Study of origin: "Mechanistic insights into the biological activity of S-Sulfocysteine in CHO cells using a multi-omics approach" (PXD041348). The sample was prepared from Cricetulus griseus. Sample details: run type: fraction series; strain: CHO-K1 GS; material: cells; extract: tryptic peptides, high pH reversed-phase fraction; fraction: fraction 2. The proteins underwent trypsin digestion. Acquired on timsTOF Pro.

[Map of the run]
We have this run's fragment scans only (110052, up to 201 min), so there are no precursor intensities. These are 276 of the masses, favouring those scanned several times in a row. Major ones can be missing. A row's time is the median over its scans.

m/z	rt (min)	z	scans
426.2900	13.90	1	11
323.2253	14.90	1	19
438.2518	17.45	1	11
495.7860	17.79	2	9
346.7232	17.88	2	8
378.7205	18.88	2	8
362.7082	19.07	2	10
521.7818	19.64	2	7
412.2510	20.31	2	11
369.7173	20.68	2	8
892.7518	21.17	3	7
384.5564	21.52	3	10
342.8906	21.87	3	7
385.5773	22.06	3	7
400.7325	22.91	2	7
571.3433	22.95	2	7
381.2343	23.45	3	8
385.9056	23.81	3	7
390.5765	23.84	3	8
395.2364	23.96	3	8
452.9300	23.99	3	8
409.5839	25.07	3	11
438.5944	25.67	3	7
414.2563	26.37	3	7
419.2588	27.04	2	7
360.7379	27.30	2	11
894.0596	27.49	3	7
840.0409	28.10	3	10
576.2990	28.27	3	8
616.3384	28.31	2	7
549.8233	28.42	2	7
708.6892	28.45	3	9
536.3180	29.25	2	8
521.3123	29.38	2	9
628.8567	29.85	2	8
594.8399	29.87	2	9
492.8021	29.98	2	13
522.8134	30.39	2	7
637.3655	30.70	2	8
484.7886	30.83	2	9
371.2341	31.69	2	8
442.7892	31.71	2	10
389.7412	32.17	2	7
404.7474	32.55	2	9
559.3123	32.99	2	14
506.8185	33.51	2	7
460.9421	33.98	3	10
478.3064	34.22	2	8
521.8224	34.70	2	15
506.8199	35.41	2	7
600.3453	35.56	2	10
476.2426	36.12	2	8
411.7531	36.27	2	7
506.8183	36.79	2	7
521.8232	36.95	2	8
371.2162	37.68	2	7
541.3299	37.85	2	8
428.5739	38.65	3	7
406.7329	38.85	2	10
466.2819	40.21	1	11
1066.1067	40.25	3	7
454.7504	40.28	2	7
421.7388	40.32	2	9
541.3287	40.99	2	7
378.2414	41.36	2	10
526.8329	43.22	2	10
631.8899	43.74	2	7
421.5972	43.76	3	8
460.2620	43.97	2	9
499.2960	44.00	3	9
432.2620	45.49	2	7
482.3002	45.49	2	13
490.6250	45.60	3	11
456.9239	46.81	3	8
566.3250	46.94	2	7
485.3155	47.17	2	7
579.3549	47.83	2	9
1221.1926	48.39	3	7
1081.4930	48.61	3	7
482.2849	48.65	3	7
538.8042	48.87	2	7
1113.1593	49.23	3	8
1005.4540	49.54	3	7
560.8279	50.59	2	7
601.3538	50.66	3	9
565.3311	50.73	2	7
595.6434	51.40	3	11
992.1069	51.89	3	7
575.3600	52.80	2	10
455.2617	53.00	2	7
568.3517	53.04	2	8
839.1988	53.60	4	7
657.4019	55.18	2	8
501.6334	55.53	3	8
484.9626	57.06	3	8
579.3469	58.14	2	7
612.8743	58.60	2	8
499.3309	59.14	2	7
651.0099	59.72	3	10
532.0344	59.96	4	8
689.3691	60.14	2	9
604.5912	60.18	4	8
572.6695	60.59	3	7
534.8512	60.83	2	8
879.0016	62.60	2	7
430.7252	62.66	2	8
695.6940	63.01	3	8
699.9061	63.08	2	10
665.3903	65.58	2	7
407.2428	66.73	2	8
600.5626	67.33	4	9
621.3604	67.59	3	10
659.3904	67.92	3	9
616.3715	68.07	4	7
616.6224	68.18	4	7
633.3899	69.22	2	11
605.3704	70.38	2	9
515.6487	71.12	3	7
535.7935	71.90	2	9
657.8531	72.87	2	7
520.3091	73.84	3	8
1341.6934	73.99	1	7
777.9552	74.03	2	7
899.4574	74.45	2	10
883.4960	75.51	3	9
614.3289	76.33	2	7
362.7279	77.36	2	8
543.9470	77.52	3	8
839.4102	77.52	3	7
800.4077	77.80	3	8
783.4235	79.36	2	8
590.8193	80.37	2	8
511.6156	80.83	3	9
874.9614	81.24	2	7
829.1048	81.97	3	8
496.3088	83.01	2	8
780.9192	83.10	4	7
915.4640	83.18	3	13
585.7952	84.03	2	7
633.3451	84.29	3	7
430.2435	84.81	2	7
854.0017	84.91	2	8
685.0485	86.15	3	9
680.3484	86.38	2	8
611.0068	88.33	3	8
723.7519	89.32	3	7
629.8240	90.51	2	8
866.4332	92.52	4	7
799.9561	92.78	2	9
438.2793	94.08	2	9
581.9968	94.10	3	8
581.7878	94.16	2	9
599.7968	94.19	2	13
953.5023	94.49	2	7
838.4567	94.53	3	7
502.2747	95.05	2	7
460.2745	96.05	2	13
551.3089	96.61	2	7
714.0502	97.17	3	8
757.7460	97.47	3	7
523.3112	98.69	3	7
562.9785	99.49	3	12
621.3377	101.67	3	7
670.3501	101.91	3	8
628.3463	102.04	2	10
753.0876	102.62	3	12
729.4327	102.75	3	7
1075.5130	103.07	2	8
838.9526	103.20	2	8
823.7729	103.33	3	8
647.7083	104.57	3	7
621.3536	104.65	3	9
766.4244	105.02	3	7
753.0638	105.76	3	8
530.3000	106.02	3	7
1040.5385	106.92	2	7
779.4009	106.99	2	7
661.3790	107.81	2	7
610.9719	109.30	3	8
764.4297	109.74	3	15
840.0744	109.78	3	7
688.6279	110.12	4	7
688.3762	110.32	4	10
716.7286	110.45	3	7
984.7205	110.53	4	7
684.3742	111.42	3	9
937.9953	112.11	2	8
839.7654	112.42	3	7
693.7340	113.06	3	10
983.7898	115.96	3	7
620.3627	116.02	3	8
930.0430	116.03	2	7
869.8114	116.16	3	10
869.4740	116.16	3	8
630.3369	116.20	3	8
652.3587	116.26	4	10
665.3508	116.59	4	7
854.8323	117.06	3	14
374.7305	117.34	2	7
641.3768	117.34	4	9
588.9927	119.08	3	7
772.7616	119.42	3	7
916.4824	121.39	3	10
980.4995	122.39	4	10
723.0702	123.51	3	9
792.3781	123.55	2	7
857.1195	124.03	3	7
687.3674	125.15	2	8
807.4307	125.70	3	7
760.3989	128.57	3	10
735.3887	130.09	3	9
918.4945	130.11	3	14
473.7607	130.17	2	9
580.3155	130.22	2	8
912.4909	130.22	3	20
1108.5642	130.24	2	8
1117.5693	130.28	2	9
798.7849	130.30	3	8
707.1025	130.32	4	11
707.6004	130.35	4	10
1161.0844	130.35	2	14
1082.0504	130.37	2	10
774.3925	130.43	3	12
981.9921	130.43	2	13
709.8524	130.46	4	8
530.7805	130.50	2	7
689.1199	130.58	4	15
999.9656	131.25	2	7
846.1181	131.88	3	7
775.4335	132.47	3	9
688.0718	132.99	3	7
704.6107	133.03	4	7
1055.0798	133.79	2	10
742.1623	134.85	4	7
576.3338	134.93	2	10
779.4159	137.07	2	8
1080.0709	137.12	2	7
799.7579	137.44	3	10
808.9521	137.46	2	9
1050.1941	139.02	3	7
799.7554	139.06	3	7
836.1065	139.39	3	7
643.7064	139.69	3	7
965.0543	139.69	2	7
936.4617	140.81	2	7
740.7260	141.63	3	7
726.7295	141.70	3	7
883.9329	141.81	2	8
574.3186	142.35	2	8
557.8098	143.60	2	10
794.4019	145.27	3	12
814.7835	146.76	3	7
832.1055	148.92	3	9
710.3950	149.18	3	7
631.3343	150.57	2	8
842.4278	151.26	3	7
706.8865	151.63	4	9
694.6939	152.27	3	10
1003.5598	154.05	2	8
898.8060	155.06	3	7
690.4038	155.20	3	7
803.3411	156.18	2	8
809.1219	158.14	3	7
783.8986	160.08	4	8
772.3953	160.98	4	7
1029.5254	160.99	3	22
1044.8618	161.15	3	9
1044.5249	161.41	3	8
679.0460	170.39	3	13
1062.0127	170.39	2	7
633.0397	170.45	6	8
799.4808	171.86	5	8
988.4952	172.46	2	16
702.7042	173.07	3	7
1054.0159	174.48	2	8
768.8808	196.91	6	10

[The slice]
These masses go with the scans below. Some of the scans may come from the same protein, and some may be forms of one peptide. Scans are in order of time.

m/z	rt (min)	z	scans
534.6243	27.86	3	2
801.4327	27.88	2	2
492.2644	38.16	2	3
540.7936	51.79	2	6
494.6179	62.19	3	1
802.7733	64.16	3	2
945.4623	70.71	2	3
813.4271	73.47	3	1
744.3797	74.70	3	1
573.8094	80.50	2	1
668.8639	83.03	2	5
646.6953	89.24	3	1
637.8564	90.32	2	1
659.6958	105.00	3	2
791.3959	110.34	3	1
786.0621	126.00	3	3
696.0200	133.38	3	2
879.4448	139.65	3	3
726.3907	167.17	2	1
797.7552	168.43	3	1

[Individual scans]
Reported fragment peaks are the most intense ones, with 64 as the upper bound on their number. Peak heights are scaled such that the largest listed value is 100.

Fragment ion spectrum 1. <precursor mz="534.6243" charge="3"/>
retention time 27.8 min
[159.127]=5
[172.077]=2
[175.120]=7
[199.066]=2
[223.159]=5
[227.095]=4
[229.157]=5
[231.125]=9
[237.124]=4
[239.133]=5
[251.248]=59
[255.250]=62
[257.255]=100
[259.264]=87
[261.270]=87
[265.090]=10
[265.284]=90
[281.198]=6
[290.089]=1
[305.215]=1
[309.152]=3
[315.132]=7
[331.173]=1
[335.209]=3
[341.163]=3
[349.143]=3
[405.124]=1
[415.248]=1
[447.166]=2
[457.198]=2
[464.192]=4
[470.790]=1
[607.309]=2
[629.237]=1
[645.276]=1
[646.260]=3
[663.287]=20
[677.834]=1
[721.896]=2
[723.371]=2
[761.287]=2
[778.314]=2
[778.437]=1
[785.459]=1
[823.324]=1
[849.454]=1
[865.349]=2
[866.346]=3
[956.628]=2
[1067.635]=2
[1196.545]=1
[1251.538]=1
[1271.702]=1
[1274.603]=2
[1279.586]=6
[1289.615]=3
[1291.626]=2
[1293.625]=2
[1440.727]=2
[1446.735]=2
Top candidate: [+304.2071]-K[+304.2071]SDQAC[+57.0215]ER (probable)
From: Presequence protease, mitochondrial (H671_3g9259, A0A061IG89)
Fragment assignments:
175.120,y1 +R
464.192,y3 +C[+57.0215]E
663.287,y5 +QA
778.314,y6 +D
865.349,y7 +S
1067.635,b4
447.166,y3-NH3
645.276,y5-H2O
646.260,y5-NH3
761.287,y6-NH3
305.215,whole tag

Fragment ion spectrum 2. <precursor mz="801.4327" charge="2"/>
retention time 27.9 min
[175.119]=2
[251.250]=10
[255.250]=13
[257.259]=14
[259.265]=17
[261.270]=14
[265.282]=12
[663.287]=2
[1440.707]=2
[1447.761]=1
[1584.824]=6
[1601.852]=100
Top candidate: [+304.2071]-K[+304.2071]SDQAC[+57.0215]ER (favoured)
From: Presequence protease, mitochondrial (H671_3g9259, A0A061IG89), if the peptide is right
Fragment assignments:
175.119,y1 +R
663.287,y5
1601.852,prec

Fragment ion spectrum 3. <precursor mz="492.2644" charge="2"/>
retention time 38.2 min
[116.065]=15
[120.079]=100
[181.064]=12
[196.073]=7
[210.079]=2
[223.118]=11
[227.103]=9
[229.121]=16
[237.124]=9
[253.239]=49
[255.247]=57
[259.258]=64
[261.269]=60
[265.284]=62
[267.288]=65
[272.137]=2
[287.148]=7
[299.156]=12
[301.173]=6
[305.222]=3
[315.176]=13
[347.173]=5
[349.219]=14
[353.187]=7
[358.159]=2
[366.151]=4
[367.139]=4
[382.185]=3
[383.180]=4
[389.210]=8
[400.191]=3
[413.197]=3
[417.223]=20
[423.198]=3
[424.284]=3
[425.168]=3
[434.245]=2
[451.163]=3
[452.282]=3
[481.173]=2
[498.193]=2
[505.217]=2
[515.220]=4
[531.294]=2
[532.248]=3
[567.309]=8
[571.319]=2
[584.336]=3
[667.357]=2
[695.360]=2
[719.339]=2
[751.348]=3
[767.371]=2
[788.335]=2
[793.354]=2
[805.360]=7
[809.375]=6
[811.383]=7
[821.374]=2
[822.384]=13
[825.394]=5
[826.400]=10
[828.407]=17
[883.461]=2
Top candidate: no confident match

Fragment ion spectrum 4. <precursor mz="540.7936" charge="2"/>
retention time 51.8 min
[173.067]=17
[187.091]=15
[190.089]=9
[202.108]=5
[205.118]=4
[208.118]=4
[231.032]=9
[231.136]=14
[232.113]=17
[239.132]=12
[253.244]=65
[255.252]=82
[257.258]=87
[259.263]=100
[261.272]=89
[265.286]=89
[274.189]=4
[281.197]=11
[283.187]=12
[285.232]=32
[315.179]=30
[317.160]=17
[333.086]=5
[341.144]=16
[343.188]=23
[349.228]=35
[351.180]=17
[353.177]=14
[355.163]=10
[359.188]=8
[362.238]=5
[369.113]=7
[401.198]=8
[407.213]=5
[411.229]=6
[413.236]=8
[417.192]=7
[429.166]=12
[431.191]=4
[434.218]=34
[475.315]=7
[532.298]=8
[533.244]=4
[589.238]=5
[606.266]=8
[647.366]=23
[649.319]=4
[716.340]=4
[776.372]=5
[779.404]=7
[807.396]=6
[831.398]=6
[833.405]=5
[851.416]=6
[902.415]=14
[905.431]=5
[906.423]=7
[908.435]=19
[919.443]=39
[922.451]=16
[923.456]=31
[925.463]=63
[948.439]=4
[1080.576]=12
Top candidate: [+304.2071]-GIGDC[+57.0215]VR (probable)
From: Tricarboxylate transport protein, mitochondrial (Slc25a1, A0A8C2N1N5)
Fragment assignments:
274.189,y2 +VR
434.218,y3 +C[+57.0215]
606.266,y5 +GD
362.238,b1 +[+304.2071]-G
475.315,b2 +I
647.366,b4 +GD
807.396,b5 +C[+57.0215]
417.192,y3-NH3
589.238,y5-NH3
351.180,y6-H2O++
779.404,a5
1080.576,prec

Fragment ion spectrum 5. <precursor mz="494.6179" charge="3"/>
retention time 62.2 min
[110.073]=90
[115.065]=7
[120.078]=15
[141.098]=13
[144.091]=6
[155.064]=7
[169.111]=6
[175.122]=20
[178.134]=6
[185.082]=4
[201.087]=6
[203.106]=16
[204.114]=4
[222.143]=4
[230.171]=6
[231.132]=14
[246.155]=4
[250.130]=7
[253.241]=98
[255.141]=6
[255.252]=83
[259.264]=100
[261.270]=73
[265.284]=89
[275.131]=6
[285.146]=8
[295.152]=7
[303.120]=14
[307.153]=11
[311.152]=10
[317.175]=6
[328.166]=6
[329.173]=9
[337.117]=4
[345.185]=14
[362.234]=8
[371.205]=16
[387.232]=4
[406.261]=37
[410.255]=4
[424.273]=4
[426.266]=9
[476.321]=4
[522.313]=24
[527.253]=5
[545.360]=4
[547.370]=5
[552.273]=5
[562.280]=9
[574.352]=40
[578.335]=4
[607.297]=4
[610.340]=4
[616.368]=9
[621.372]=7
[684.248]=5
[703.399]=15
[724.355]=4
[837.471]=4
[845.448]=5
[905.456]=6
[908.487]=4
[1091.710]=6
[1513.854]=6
Top candidate: [+304.2071]-TPAEASVPLHR (secure)
From: Replication initiator 1 (A0A8C2MDM2)
Fragment assignments:
175.122,y1 +R
522.313,y4 +PLH
621.372,y5 +V
908.487,y8 +EAS
406.261,b1 +[+304.2071]-T
574.352,b3 +PA
703.399,b4 +E
295.152,y2-NH3
110.073,immonium H

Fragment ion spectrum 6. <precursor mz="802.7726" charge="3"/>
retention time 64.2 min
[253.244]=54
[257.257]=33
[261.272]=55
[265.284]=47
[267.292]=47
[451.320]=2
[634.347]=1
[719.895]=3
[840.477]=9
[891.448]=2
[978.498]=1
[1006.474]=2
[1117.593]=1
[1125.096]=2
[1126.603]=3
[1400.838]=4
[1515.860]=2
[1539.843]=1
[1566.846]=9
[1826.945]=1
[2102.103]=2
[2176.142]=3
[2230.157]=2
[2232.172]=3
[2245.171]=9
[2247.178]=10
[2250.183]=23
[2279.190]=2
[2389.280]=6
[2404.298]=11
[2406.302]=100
Top candidate: [+304.2071]-NNTAADDK[+304.2071]QPYEK[+304.2071] (probable)
From: High mobility group protein B1 (HMGB1, P07156)
Fragment assignments:
451.320,y1 +K[+304.2071]
840.477,y4 +PYE
1400.838,y6 +K[+304.2071]Q
1515.860,y7 +D
634.347,b3 +[+304.2071]-NNT
891.448,b6 +AAD
1006.474,b7 +D
719.895,b8++ +K[+304.2071]
1566.846,b9 +Q
1826.945,b11 +PY
978.498,b12++ +E
2406.302,prec

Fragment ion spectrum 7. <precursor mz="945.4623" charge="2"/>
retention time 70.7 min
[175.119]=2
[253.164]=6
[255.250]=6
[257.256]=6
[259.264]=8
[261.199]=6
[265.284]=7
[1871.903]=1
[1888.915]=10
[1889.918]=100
Top candidate: [+304.2071]-FGSDSSGSTESGAGAIR (uncertain)
From: ATPase inhibitor, mitochondrial (Atp5if1, G3H1Z3), if the peptide is right
Fragment assignments:
175.119,y1 +R
1889.918,prec

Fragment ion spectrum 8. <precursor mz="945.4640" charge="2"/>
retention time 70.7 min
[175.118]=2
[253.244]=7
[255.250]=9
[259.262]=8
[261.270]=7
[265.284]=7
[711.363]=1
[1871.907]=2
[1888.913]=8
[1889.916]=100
Top candidate: [+304.2071]-FGSDSSGSTESGAGAIR (uncertain)
From: ATPase inhibitor, mitochondrial (Atp5if1, G3H1Z3), if the peptide is right
Fragment assignments:
175.118,y1 +R
711.363,b4
1889.916,prec

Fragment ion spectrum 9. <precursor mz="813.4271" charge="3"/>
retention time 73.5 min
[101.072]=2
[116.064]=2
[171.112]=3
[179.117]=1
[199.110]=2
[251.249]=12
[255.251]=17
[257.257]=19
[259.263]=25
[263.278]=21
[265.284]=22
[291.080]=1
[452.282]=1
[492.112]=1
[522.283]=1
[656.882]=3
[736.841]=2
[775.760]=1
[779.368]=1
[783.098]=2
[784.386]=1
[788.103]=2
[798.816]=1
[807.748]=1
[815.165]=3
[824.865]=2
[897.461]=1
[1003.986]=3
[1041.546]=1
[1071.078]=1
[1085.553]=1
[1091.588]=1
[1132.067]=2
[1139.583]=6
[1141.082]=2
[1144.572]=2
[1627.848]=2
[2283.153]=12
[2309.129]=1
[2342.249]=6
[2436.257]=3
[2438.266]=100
Top candidate: [+304.2071]-FQEQEC[+57.0215]PPSPEPTRK[+304.2071] (uncertain)
From: Ras-related protein R-Ras2 isoform X2 (Rras2, A0A3L7HUC0), if the peptide is right
Fragment assignments:
656.882,y9++
452.282,b1 +[+304.2071]-F
807.748,prec-NH3+++
2438.266,prec
101.072,immonium Q

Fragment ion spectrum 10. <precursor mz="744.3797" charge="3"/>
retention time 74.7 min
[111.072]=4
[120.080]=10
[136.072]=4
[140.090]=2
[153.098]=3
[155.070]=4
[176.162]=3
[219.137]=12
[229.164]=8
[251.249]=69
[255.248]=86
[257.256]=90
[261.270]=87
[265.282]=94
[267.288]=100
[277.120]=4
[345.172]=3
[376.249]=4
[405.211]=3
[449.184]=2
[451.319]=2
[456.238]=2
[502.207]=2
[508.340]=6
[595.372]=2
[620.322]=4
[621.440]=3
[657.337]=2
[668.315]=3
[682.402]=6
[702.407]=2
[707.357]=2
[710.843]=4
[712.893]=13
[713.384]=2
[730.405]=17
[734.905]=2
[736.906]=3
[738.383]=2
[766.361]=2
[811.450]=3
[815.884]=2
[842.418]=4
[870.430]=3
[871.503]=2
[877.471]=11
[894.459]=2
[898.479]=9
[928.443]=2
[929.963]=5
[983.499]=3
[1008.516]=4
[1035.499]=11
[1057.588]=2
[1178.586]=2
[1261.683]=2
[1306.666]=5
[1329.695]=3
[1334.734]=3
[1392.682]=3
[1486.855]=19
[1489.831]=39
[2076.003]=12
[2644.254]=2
Top candidate: [+304.2071]-APQEFMTSHSESGSK[+304.2071] (probable)
From: ADP-dependent glucokinase (Adpgk, G3HEJ5)
Fragment assignments:
451.319,y1 +K[+304.2071]
595.372,y3 +GS
682.402,y4 +S
811.450,y5 +E
898.479,y6 +S
815.884,y12++
928.443,y14++ +PQ
376.249,b1 +[+304.2071]-A
730.405,b4 +PQE
877.471,b5 +F
1008.516,b6 +M
710.843,b10++
713.384,b4-NH3
1178.586,b8-H2O
766.361,b11-H2O++
702.407,a4
738.383,prec-H2O+++
120.080,immonium F

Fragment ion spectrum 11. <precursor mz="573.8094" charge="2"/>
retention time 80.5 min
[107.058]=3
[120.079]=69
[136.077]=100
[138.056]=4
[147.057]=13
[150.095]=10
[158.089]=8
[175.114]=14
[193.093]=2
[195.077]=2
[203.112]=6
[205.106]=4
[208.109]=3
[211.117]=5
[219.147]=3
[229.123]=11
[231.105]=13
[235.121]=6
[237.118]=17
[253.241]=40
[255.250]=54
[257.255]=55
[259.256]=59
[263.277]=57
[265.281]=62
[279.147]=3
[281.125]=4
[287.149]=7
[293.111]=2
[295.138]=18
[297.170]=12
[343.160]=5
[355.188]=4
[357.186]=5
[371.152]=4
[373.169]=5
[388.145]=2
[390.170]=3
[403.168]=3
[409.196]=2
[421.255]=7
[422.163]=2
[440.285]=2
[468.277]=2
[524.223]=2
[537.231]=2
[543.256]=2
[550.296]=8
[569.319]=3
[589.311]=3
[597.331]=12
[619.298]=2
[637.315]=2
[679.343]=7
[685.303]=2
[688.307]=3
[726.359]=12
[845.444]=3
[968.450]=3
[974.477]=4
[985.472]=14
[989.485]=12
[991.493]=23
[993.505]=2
Top candidate: unknown

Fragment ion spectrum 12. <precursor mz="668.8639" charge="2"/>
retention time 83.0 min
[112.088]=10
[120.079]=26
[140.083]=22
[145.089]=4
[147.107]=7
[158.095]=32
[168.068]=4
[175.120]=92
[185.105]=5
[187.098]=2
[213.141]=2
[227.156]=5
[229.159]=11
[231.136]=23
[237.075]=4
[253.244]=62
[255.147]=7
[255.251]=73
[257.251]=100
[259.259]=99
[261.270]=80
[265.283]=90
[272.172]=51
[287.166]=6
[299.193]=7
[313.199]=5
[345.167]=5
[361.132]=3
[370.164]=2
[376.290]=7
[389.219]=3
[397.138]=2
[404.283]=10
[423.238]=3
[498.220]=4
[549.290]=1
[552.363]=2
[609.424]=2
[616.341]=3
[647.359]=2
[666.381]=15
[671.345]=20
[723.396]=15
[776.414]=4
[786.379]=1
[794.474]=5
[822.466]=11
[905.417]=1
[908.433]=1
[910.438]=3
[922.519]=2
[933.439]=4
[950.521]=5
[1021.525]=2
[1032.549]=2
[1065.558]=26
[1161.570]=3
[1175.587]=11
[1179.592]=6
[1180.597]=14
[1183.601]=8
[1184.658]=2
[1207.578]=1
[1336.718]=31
Top candidate: [+304.2071]-VFDGVQDPR (secure)
From: Membrane-associated progesterone receptor component 1 (Pgrmc1, A0A3L7H5N7)
Fragment assignments:
175.120,y1 +R
272.172,y2 +P
671.345,y6
786.379,y7 +D
933.439,y8 +F
404.283,b1 +[+304.2071]-V
666.381,b3 +FD
723.396,b4 +G
822.466,b5 +V
950.521,b6 +Q
1065.558,b7 +D
158.095,y1-NH3
255.147,y2-NH3
376.290,a1
794.474,a5
1336.718,prec
112.088,immonium R-NH3
120.079,immonium F

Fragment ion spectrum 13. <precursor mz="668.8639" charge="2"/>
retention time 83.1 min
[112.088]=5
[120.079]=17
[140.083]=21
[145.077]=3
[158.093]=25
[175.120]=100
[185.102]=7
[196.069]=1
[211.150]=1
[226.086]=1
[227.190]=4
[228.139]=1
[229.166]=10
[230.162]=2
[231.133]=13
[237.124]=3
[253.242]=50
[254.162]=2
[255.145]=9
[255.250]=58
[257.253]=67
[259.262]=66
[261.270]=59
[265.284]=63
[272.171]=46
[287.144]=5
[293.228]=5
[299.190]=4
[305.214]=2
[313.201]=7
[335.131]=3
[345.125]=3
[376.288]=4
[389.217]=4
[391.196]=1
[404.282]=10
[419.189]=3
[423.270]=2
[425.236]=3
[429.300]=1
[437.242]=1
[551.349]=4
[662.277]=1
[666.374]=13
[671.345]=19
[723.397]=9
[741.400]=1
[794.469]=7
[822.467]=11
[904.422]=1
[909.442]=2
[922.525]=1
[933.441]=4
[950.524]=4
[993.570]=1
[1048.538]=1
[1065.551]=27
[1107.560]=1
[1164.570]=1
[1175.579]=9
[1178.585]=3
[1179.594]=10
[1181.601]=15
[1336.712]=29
Same precursor as scan 12 and at about the same time. Recurring here: that scan's b4, b5, b6, b7, y1, y2, y6 and y8.
Top candidate: [+304.2071]-VFDGVQDPR (secure)
From: Membrane-associated progesterone receptor component 1 (Pgrmc1, A0A3L7H5N7)
Fragment assignments:
175.120,y1 +R
272.171,y2 +P
671.345,y6
933.441,y8 +FD
404.282,b1 +[+304.2071]-V
551.349,b2 +F
666.374,b3 +D
723.397,b4 +G
822.467,b5 +V
950.524,b6 +Q
1065.551,b7 +D
158.093,y1-NH3
254.162,y2-H2O
255.145,y2-NH3
376.288,a1
794.469,a5
922.525,a6
1336.712,prec
419.189,int FDGV
112.088,immonium R-NH3
120.079,immonium F
305.214,whole tag

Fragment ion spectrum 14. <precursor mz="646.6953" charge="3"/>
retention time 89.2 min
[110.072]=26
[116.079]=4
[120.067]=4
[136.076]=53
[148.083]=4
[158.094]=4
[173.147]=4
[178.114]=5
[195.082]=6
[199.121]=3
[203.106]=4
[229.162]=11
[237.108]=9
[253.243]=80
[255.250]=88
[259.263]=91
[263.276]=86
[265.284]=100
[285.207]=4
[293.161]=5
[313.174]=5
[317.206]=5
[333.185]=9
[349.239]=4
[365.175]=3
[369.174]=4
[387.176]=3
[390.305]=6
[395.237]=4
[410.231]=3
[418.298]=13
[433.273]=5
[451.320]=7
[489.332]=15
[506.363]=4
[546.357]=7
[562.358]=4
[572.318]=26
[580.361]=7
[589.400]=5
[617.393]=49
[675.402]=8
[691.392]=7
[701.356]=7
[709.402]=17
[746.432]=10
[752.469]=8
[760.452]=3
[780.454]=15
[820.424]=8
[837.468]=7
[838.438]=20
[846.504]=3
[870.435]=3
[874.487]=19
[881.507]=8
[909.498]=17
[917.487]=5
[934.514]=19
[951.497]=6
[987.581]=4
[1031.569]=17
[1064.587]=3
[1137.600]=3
Top candidate: [+304.2071]-QIEAQLIHEPSVNR (probable)
From: Protein NEDD1 (H671_1g1616, G3HBI5)
Fragment assignments:
572.318,y5
701.356,y6 +E
951.497,y8 +IH
1064.587,y9 +L
433.273,b1 +[+304.2071]-Q
546.357,b2 +I
675.402,b3 +E
746.432,b4 +A
874.487,b5 +Q
987.581,b6 +L
158.094,y1-NH3
846.504,a5
110.072,immonium H
Likely also present: [+304.2071]-LAQYEPPQEEK[+304.2071], charge 3, m/z 647.36; its peaks: y1 451.320, b2 489.332, y2 580.361, b3 617.393, y3 709.402, b4 780.454, y4 837.468, b5 909.498, y5 934.514, y6 1031.569

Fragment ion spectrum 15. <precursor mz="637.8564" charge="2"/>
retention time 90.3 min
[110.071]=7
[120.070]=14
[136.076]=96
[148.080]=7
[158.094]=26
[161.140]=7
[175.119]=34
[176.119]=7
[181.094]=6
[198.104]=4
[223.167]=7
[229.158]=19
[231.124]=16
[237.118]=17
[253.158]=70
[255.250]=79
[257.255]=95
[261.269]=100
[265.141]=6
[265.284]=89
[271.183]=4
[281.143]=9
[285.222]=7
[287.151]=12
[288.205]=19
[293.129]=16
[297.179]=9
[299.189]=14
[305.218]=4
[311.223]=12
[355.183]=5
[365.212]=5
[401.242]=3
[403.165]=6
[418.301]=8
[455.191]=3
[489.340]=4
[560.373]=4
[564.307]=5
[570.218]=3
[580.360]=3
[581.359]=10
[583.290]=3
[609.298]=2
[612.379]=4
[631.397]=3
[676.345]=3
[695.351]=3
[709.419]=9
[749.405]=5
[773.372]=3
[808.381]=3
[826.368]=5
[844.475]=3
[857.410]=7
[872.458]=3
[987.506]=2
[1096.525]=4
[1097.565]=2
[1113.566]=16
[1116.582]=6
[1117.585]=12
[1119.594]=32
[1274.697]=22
Top candidate: [+304.2071]-IYQYDLR (probable)
From: Protein NEDD1 (H671_1g1616, G3HBI5)
Fragment assignments:
175.119,y1 +R
288.205,y2 +L
857.410,y6
418.301,b1 +[+304.2071]-I
581.359,b2 +Y
709.419,b3 +Q
987.506,b5 +YD
158.094,y1-NH3
676.345,y5-H2O
1274.697,prec
455.191,int YQY
570.218,int YQYD
136.076,immonium Y

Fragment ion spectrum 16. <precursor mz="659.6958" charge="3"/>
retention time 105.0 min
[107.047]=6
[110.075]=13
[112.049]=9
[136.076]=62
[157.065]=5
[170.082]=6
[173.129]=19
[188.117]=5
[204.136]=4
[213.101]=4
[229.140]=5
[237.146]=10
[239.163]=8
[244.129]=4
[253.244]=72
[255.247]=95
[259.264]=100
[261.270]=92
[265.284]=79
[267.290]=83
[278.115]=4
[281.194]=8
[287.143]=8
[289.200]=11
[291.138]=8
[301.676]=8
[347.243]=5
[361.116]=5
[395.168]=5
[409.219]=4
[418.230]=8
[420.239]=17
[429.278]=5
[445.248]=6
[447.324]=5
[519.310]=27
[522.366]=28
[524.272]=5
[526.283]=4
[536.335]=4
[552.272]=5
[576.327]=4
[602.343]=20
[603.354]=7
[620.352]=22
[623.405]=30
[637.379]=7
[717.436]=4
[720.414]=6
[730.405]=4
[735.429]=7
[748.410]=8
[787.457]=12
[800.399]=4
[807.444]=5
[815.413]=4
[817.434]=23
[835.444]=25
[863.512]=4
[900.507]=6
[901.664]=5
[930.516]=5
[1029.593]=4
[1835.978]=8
Top candidate: [+304.2071]-DVTQSLENYTAK[+304.2071] (secure)
From: Trafficking protein particle complex subunit 9 isoform X3 (Trappc9, A0A9J7FGG9)
Fragment assignments:
522.366,y2 +AK[+304.2071]
623.405,y3 +T
900.507,y5 +NY
420.239,b1 +[+304.2071]-D
519.310,b2 +V
620.352,b3 +T
748.410,b4 +Q
835.444,b5 +S
602.343,b3-H2O
730.405,b4-H2O
817.434,b5-H2O
930.516,b6-H2O
720.414,a4
807.444,a5
136.076,immonium Y

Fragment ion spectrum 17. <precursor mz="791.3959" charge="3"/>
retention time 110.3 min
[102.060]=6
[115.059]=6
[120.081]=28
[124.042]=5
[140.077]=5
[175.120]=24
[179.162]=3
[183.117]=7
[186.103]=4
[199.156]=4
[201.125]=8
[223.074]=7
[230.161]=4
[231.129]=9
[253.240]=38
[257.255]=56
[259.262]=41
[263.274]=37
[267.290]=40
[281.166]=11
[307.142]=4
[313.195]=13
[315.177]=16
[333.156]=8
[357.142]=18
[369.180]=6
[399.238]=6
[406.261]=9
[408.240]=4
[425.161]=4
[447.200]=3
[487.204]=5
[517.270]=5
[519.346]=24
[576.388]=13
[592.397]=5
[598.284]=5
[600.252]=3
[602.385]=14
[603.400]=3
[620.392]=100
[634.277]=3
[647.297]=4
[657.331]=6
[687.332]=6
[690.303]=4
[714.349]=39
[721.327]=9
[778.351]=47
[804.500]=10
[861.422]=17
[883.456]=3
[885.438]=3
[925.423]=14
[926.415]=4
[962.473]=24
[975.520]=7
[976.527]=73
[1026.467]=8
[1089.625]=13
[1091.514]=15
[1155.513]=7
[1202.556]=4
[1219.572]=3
Top candidate: [+304.2071]-TLTPSGDLQETFGGM[+15.9949]DQVR (secure)
From: Presequence protease, mitochondrial (H671_3g9259, A0A061IG89)
Fragment assignments:
175.120,y1 +R
517.270,y4 +DQV
721.327,y6 +GM[+15.9949]
778.351,y7 +G
925.423,y8 +F
1026.467,y9 +T
1155.513,y10 +E
406.261,b1 +[+304.2071]-T
519.346,b2 +L
620.392,b3 +T
976.527,b7
1089.625,b8 +L
657.331,y6-CH4SO
714.349,y7-CH4SO
861.422,y8-CH4SO
962.473,y9-CH4SO
1091.514,y10-CH4SO
1219.572,y11-CH4SO
602.385,b3-H2O
592.397,a3
357.142,int PSGD
598.284,int PSGDLQ
120.081,immonium F

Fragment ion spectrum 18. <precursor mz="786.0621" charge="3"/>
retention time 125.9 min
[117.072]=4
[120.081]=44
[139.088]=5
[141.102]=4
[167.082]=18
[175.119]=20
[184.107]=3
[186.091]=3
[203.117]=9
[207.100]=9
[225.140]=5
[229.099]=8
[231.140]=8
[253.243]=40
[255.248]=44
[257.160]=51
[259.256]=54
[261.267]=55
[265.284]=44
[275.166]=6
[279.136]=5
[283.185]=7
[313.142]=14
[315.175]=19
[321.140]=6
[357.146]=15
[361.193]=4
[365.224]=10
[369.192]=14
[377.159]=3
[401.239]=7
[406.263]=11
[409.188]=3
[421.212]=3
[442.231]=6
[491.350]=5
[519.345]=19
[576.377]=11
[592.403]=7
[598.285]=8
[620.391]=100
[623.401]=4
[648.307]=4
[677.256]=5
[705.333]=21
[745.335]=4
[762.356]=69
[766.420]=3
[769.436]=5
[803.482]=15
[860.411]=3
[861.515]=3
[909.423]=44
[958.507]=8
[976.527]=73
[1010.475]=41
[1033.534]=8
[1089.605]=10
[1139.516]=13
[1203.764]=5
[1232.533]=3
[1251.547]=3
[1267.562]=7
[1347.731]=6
Relative to scan 17, this peptide measures about 16.00 Da lighter. Recurring here: that scan's b1, b2, b3, b7, b8 and y1. Shifted by that mass: scan 17's y6 to 705.333, y7 to 762.356, y8 to 909.423, y9 to 1010.475, y10 to 1139.516.
Top candidate: [+304.2071]-TLTPSGDLQETFGGMDQVR (secure)
From: Presequence protease, mitochondrial (H671_3g9259, A0A061IG89)
Fragment assignments:
175.119,y1 +R
648.307,y5
705.333,y6 +G
762.356,y7 +G
909.423,y8 +F
1010.475,y9 +T
1139.516,y10 +E
1267.562,y11 +Q
406.263,b1 +[+304.2071]-T
519.345,b2 +L
620.391,b3 +T
976.527,b7
1089.605,b8 +L
257.160,y2-NH3
745.335,y7-NH3
958.507,b7-H2O
491.350,a2
592.403,a3
598.285,int PSGDLQ
120.081,immonium F

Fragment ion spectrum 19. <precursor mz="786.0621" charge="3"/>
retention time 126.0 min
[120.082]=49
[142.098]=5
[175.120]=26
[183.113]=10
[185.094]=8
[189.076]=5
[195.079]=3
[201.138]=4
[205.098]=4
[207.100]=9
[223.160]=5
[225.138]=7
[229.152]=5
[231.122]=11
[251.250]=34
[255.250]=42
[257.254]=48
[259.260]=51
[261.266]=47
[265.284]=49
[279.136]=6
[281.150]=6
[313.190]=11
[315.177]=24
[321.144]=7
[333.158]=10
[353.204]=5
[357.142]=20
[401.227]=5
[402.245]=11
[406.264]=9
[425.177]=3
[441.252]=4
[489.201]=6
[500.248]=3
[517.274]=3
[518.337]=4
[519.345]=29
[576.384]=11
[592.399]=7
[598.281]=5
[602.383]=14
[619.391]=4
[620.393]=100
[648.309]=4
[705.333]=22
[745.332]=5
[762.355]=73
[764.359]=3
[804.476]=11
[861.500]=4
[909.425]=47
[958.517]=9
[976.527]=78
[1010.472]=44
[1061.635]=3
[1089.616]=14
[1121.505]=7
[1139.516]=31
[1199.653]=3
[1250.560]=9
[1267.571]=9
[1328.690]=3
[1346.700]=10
Same precursor as scan 18 and at about the same time. The peaks in common include that scan's y1, y5, y6, y7, y8, y9, y10 and y11.
Top candidate: [+304.2071]-TLTPSGDLQETFGGMDQVR (secure)
From: Presequence protease, mitochondrial (H671_3g9259, A0A061IG89)
Fragment assignments:
175.120,y1 +R
402.245,y3 +QV
517.274,y4 +D
648.309,y5 +M
705.333,y6 +G
762.355,y7 +G
909.425,y8 +F
1010.472,y9 +T
1139.516,y10 +E
1267.571,y11 +Q
406.264,b1 +[+304.2071]-T
519.345,b2 +L
620.393,b3 +T
804.476,b5 +PS
861.500,b6 +G
976.527,b7 +D
1089.616,b8 +L
1346.700,b10 +QE
500.248,y4-NH3
745.332,y7-NH3
1121.505,y10-H2O
602.383,b3-H2O
958.517,b7-H2O
1199.653,b9-H2O
1328.690,b10-H2O
592.399,a3
185.094,int PS
205.098,int FG
357.142,int PSGD
598.281,int PSGDLQ
120.082,immonium F

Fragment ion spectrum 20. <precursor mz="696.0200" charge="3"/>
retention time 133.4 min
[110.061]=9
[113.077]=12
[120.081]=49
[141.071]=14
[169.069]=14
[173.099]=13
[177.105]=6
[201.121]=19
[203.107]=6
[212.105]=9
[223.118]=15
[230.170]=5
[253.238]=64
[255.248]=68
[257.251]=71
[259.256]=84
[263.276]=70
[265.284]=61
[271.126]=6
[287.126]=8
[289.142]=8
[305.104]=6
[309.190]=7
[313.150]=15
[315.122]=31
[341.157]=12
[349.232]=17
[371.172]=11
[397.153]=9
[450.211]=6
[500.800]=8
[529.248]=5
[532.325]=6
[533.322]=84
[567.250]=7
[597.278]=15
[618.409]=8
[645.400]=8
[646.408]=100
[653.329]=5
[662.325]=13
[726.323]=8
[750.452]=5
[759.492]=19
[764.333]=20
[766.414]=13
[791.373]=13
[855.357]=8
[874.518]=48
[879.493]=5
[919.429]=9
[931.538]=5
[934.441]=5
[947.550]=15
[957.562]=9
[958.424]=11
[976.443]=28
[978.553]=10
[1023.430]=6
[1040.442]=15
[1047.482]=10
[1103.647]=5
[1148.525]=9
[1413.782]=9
Top candidate: [+304.2071]-LDILDTAGQEEFGAM[+15.9949]R (secure)
From: Ras-related protein R-Ras2 isoform X2 (Rras2, A0A3L7HUC0)
Fragment assignments:
450.211,y4
597.278,y5 +F
726.323,y6 +E
855.357,y7 +E
1040.442,y9 +GQ
533.322,b2 +[+304.2071]-LD
646.408,b3 +I
759.492,b4 +L
874.518,b5 +D
662.325,y6-CH4SO
919.429,y8-CH4SO
976.443,y9-CH4SO
1047.482,y10-CH4SO
1148.525,y11-CH4SO
957.562,b6-H2O
618.409,a3
120.081,immonium F

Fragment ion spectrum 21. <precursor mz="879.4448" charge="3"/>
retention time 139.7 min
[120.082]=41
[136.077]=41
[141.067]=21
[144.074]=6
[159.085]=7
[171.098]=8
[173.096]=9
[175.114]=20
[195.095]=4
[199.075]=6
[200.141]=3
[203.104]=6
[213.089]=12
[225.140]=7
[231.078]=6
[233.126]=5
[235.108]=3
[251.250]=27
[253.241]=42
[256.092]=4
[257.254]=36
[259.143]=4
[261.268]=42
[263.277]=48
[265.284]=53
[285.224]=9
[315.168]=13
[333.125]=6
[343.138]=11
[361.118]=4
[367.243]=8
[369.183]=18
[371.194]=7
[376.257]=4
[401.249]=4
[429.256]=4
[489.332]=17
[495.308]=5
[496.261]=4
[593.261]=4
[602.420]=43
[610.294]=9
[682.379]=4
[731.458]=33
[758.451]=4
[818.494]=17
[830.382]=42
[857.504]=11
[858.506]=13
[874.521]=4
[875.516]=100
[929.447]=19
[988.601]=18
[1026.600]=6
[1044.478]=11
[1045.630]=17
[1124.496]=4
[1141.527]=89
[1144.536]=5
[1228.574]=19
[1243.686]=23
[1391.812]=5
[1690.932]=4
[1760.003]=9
Top candidate: [+304.2071]-ALIESGLGTDFSPDVGYNGYTR (secure)
From: Presequence protease, mitochondrial (H671_3g9259, A0A061IG89)
Fragment assignments:
496.261,y4
610.294,y5 +N
830.382,y7 +GY
929.447,y8 +V
1044.478,y9 +D
1141.527,y10 +P
1228.574,y11 +S
376.257,b1 +[+304.2071]-A
489.332,b2 +L
602.420,b3 +I
731.458,b4 +E
818.494,b5 +S
875.516,b6 +G
988.601,b7 +L
1045.630,b8 +G
259.143,y2-NH3
593.261,y5-NH3
1124.496,y10-NH3
857.504,b6-H2O
1243.686,b10-H2O
213.089,int PD
235.108,int FS
315.168,int SGLG
120.082,immonium F
136.077,immonium Y

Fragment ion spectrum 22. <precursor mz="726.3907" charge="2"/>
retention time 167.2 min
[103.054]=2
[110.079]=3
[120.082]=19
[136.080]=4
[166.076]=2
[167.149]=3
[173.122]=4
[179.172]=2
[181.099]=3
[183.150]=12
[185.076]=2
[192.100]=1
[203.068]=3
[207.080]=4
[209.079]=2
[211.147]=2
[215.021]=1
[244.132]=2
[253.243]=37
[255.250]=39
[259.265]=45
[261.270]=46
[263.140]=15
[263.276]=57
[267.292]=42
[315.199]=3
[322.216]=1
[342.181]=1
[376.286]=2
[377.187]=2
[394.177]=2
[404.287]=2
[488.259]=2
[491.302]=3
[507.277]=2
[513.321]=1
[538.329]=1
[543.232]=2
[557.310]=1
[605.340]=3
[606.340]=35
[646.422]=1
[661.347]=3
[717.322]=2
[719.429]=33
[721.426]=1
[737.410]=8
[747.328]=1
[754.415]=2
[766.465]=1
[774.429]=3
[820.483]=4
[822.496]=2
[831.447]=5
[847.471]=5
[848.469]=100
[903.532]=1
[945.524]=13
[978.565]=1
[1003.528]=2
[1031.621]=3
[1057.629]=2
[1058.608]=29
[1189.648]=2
Top candidate: [+304.2071]-VSDIEPIMPF (secure)
From: Presequence protease, mitochondrial (H671_3g9259, A0A061IG89)
Fragment assignments:
263.140,y2 +PF
394.177,y3 +M
404.287,b1 +[+304.2071]-V
606.340,b3 +SD
719.429,b4 +I
848.469,b5 +E
945.524,b6 +P
1058.608,b7 +I
1189.648,b8 +M
376.286,a1
120.082,immonium F

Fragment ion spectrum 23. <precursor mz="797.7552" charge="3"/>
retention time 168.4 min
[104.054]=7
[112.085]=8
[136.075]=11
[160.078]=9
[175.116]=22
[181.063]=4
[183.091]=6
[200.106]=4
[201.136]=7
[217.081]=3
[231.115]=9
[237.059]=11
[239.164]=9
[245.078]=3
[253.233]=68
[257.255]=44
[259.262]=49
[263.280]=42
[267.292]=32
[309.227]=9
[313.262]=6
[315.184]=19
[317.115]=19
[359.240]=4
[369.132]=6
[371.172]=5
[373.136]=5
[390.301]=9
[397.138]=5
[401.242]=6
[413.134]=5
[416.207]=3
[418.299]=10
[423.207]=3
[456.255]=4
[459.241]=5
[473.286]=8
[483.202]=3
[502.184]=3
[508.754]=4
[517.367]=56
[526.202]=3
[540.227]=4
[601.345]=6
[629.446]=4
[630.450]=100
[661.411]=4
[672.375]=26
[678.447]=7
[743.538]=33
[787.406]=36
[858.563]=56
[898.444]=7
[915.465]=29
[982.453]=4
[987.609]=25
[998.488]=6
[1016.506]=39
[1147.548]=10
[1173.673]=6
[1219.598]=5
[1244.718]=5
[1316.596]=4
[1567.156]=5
Top candidate: [+304.2071]-LVILDEADAMTQDAQNALR (secure)
From: Activator 1 subunit 5 (I79_001208, G3GU57)
Fragment assignments:
175.116,y1 +R
359.240,y3 +AL
473.286,y4 +N
601.345,y5 +Q
672.375,y6 +A
787.406,y7 +D
915.465,y8 +Q
1016.506,y9 +T
508.754,y9++
1147.548,y10 +M
418.299,b1 +[+304.2071]-L
517.367,b2 +V
630.450,b3 +I
743.538,b4 +L
858.563,b5 +D
987.609,b6 +E
1173.673,b8 +AD
1244.718,b9 +A
456.255,y4-NH3
898.444,y8-NH3
998.488,y9-H2O
1316.596,y12-NH3
390.301,a1
217.081,int DE-CO
245.078,int DE
104.054,immonium M

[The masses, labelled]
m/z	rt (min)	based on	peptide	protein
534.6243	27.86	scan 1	[+304.2071]-K[+304.2071]SDQAC[+57.0215]ER	Presequence protease, mitochondrial (A0A061IG89)
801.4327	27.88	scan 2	[+304.2071]-K[+304.2071]SDQAC[+57.0215]ER (uncertain)	Presequence protease, mitochondrial (A0A061IG89), if the peptide is right
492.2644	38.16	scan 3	not assigned	-
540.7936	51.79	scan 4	[+304.2071]-GIGDC[+57.0215]VR	Slc25a1
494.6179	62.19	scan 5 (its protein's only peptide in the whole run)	[+304.2071]-TPAEASVPLHR	Replication initiator 1 (A0A8C2MDM2) (rests on one peptide)
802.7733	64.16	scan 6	[+304.2071]-NNTAADDK[+304.2071]QPYEK[+304.2071]	HMGB1
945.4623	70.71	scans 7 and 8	[+304.2071]-FGSDSSGSTESGAGAIR (uncertain)	Atp5if1, if the peptide is right
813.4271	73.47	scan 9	[+304.2071]-FQEQEC[+57.0215]PPSPEPTRK[+304.2071] (uncertain)	Rras2, if the peptide is right
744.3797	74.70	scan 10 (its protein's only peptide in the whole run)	[+304.2071]-APQEFMTSHSESGSK[+304.2071]	Adpgk (rests on one peptide)
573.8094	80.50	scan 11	not assigned	-
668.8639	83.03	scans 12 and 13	[+304.2071]-VFDGVQDPR	Pgrmc1
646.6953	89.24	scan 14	[+304.2071]-QIEAQLIHEPSVNR	Protein NEDD1 (G3HBI5)
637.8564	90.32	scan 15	[+304.2071]-IYQYDLR	Protein NEDD1 (G3HBI5)
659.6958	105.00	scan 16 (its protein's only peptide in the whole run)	[+304.2071]-DVTQSLENYTAK[+304.2071]	Trappc9 (rests on one peptide)
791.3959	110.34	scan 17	[+304.2071]-TLTPSGDLQETFGGM[+15.9949]DQVR	Presequence protease, mitochondrial (A0A061IG89)
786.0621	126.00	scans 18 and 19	[+304.2071]-TLTPSGDLQETFGGMDQVR	Presequence protease, mitochondrial (A0A061IG89)
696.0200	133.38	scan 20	[+304.2071]-LDILDTAGQEEFGAM[+15.9949]R	Rras2
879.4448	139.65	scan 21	[+304.2071]-ALIESGLGTDFSPDVGYNGYTR	Presequence protease, mitochondrial (A0A061IG89)
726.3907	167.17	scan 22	[+304.2071]-VSDIEPIMPF	Presequence protease, mitochondrial (A0A061IG89)
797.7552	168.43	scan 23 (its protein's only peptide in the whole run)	[+304.2071]-LVILDEADAMTQDAQNALR	Activator 1 subunit 5 (G3GU57) (rests on one peptide)

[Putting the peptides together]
- Scans 1, 17, 18, 19, 21 and 22: 4 peptides of Presequence protease, mitochondrial (H671_3g9259, A0A061IG89). These scans cover residues 29-36, 364-385, 562-571 and 729-747 of its 1051 residues. Scan 2 may belong here too.
- Scans 14 and 15: 2 peptides of Protein NEDD1 (H671_1g1616, G3HBI5). These scans cover residues 272-278 and 540-553 of its 666 residues.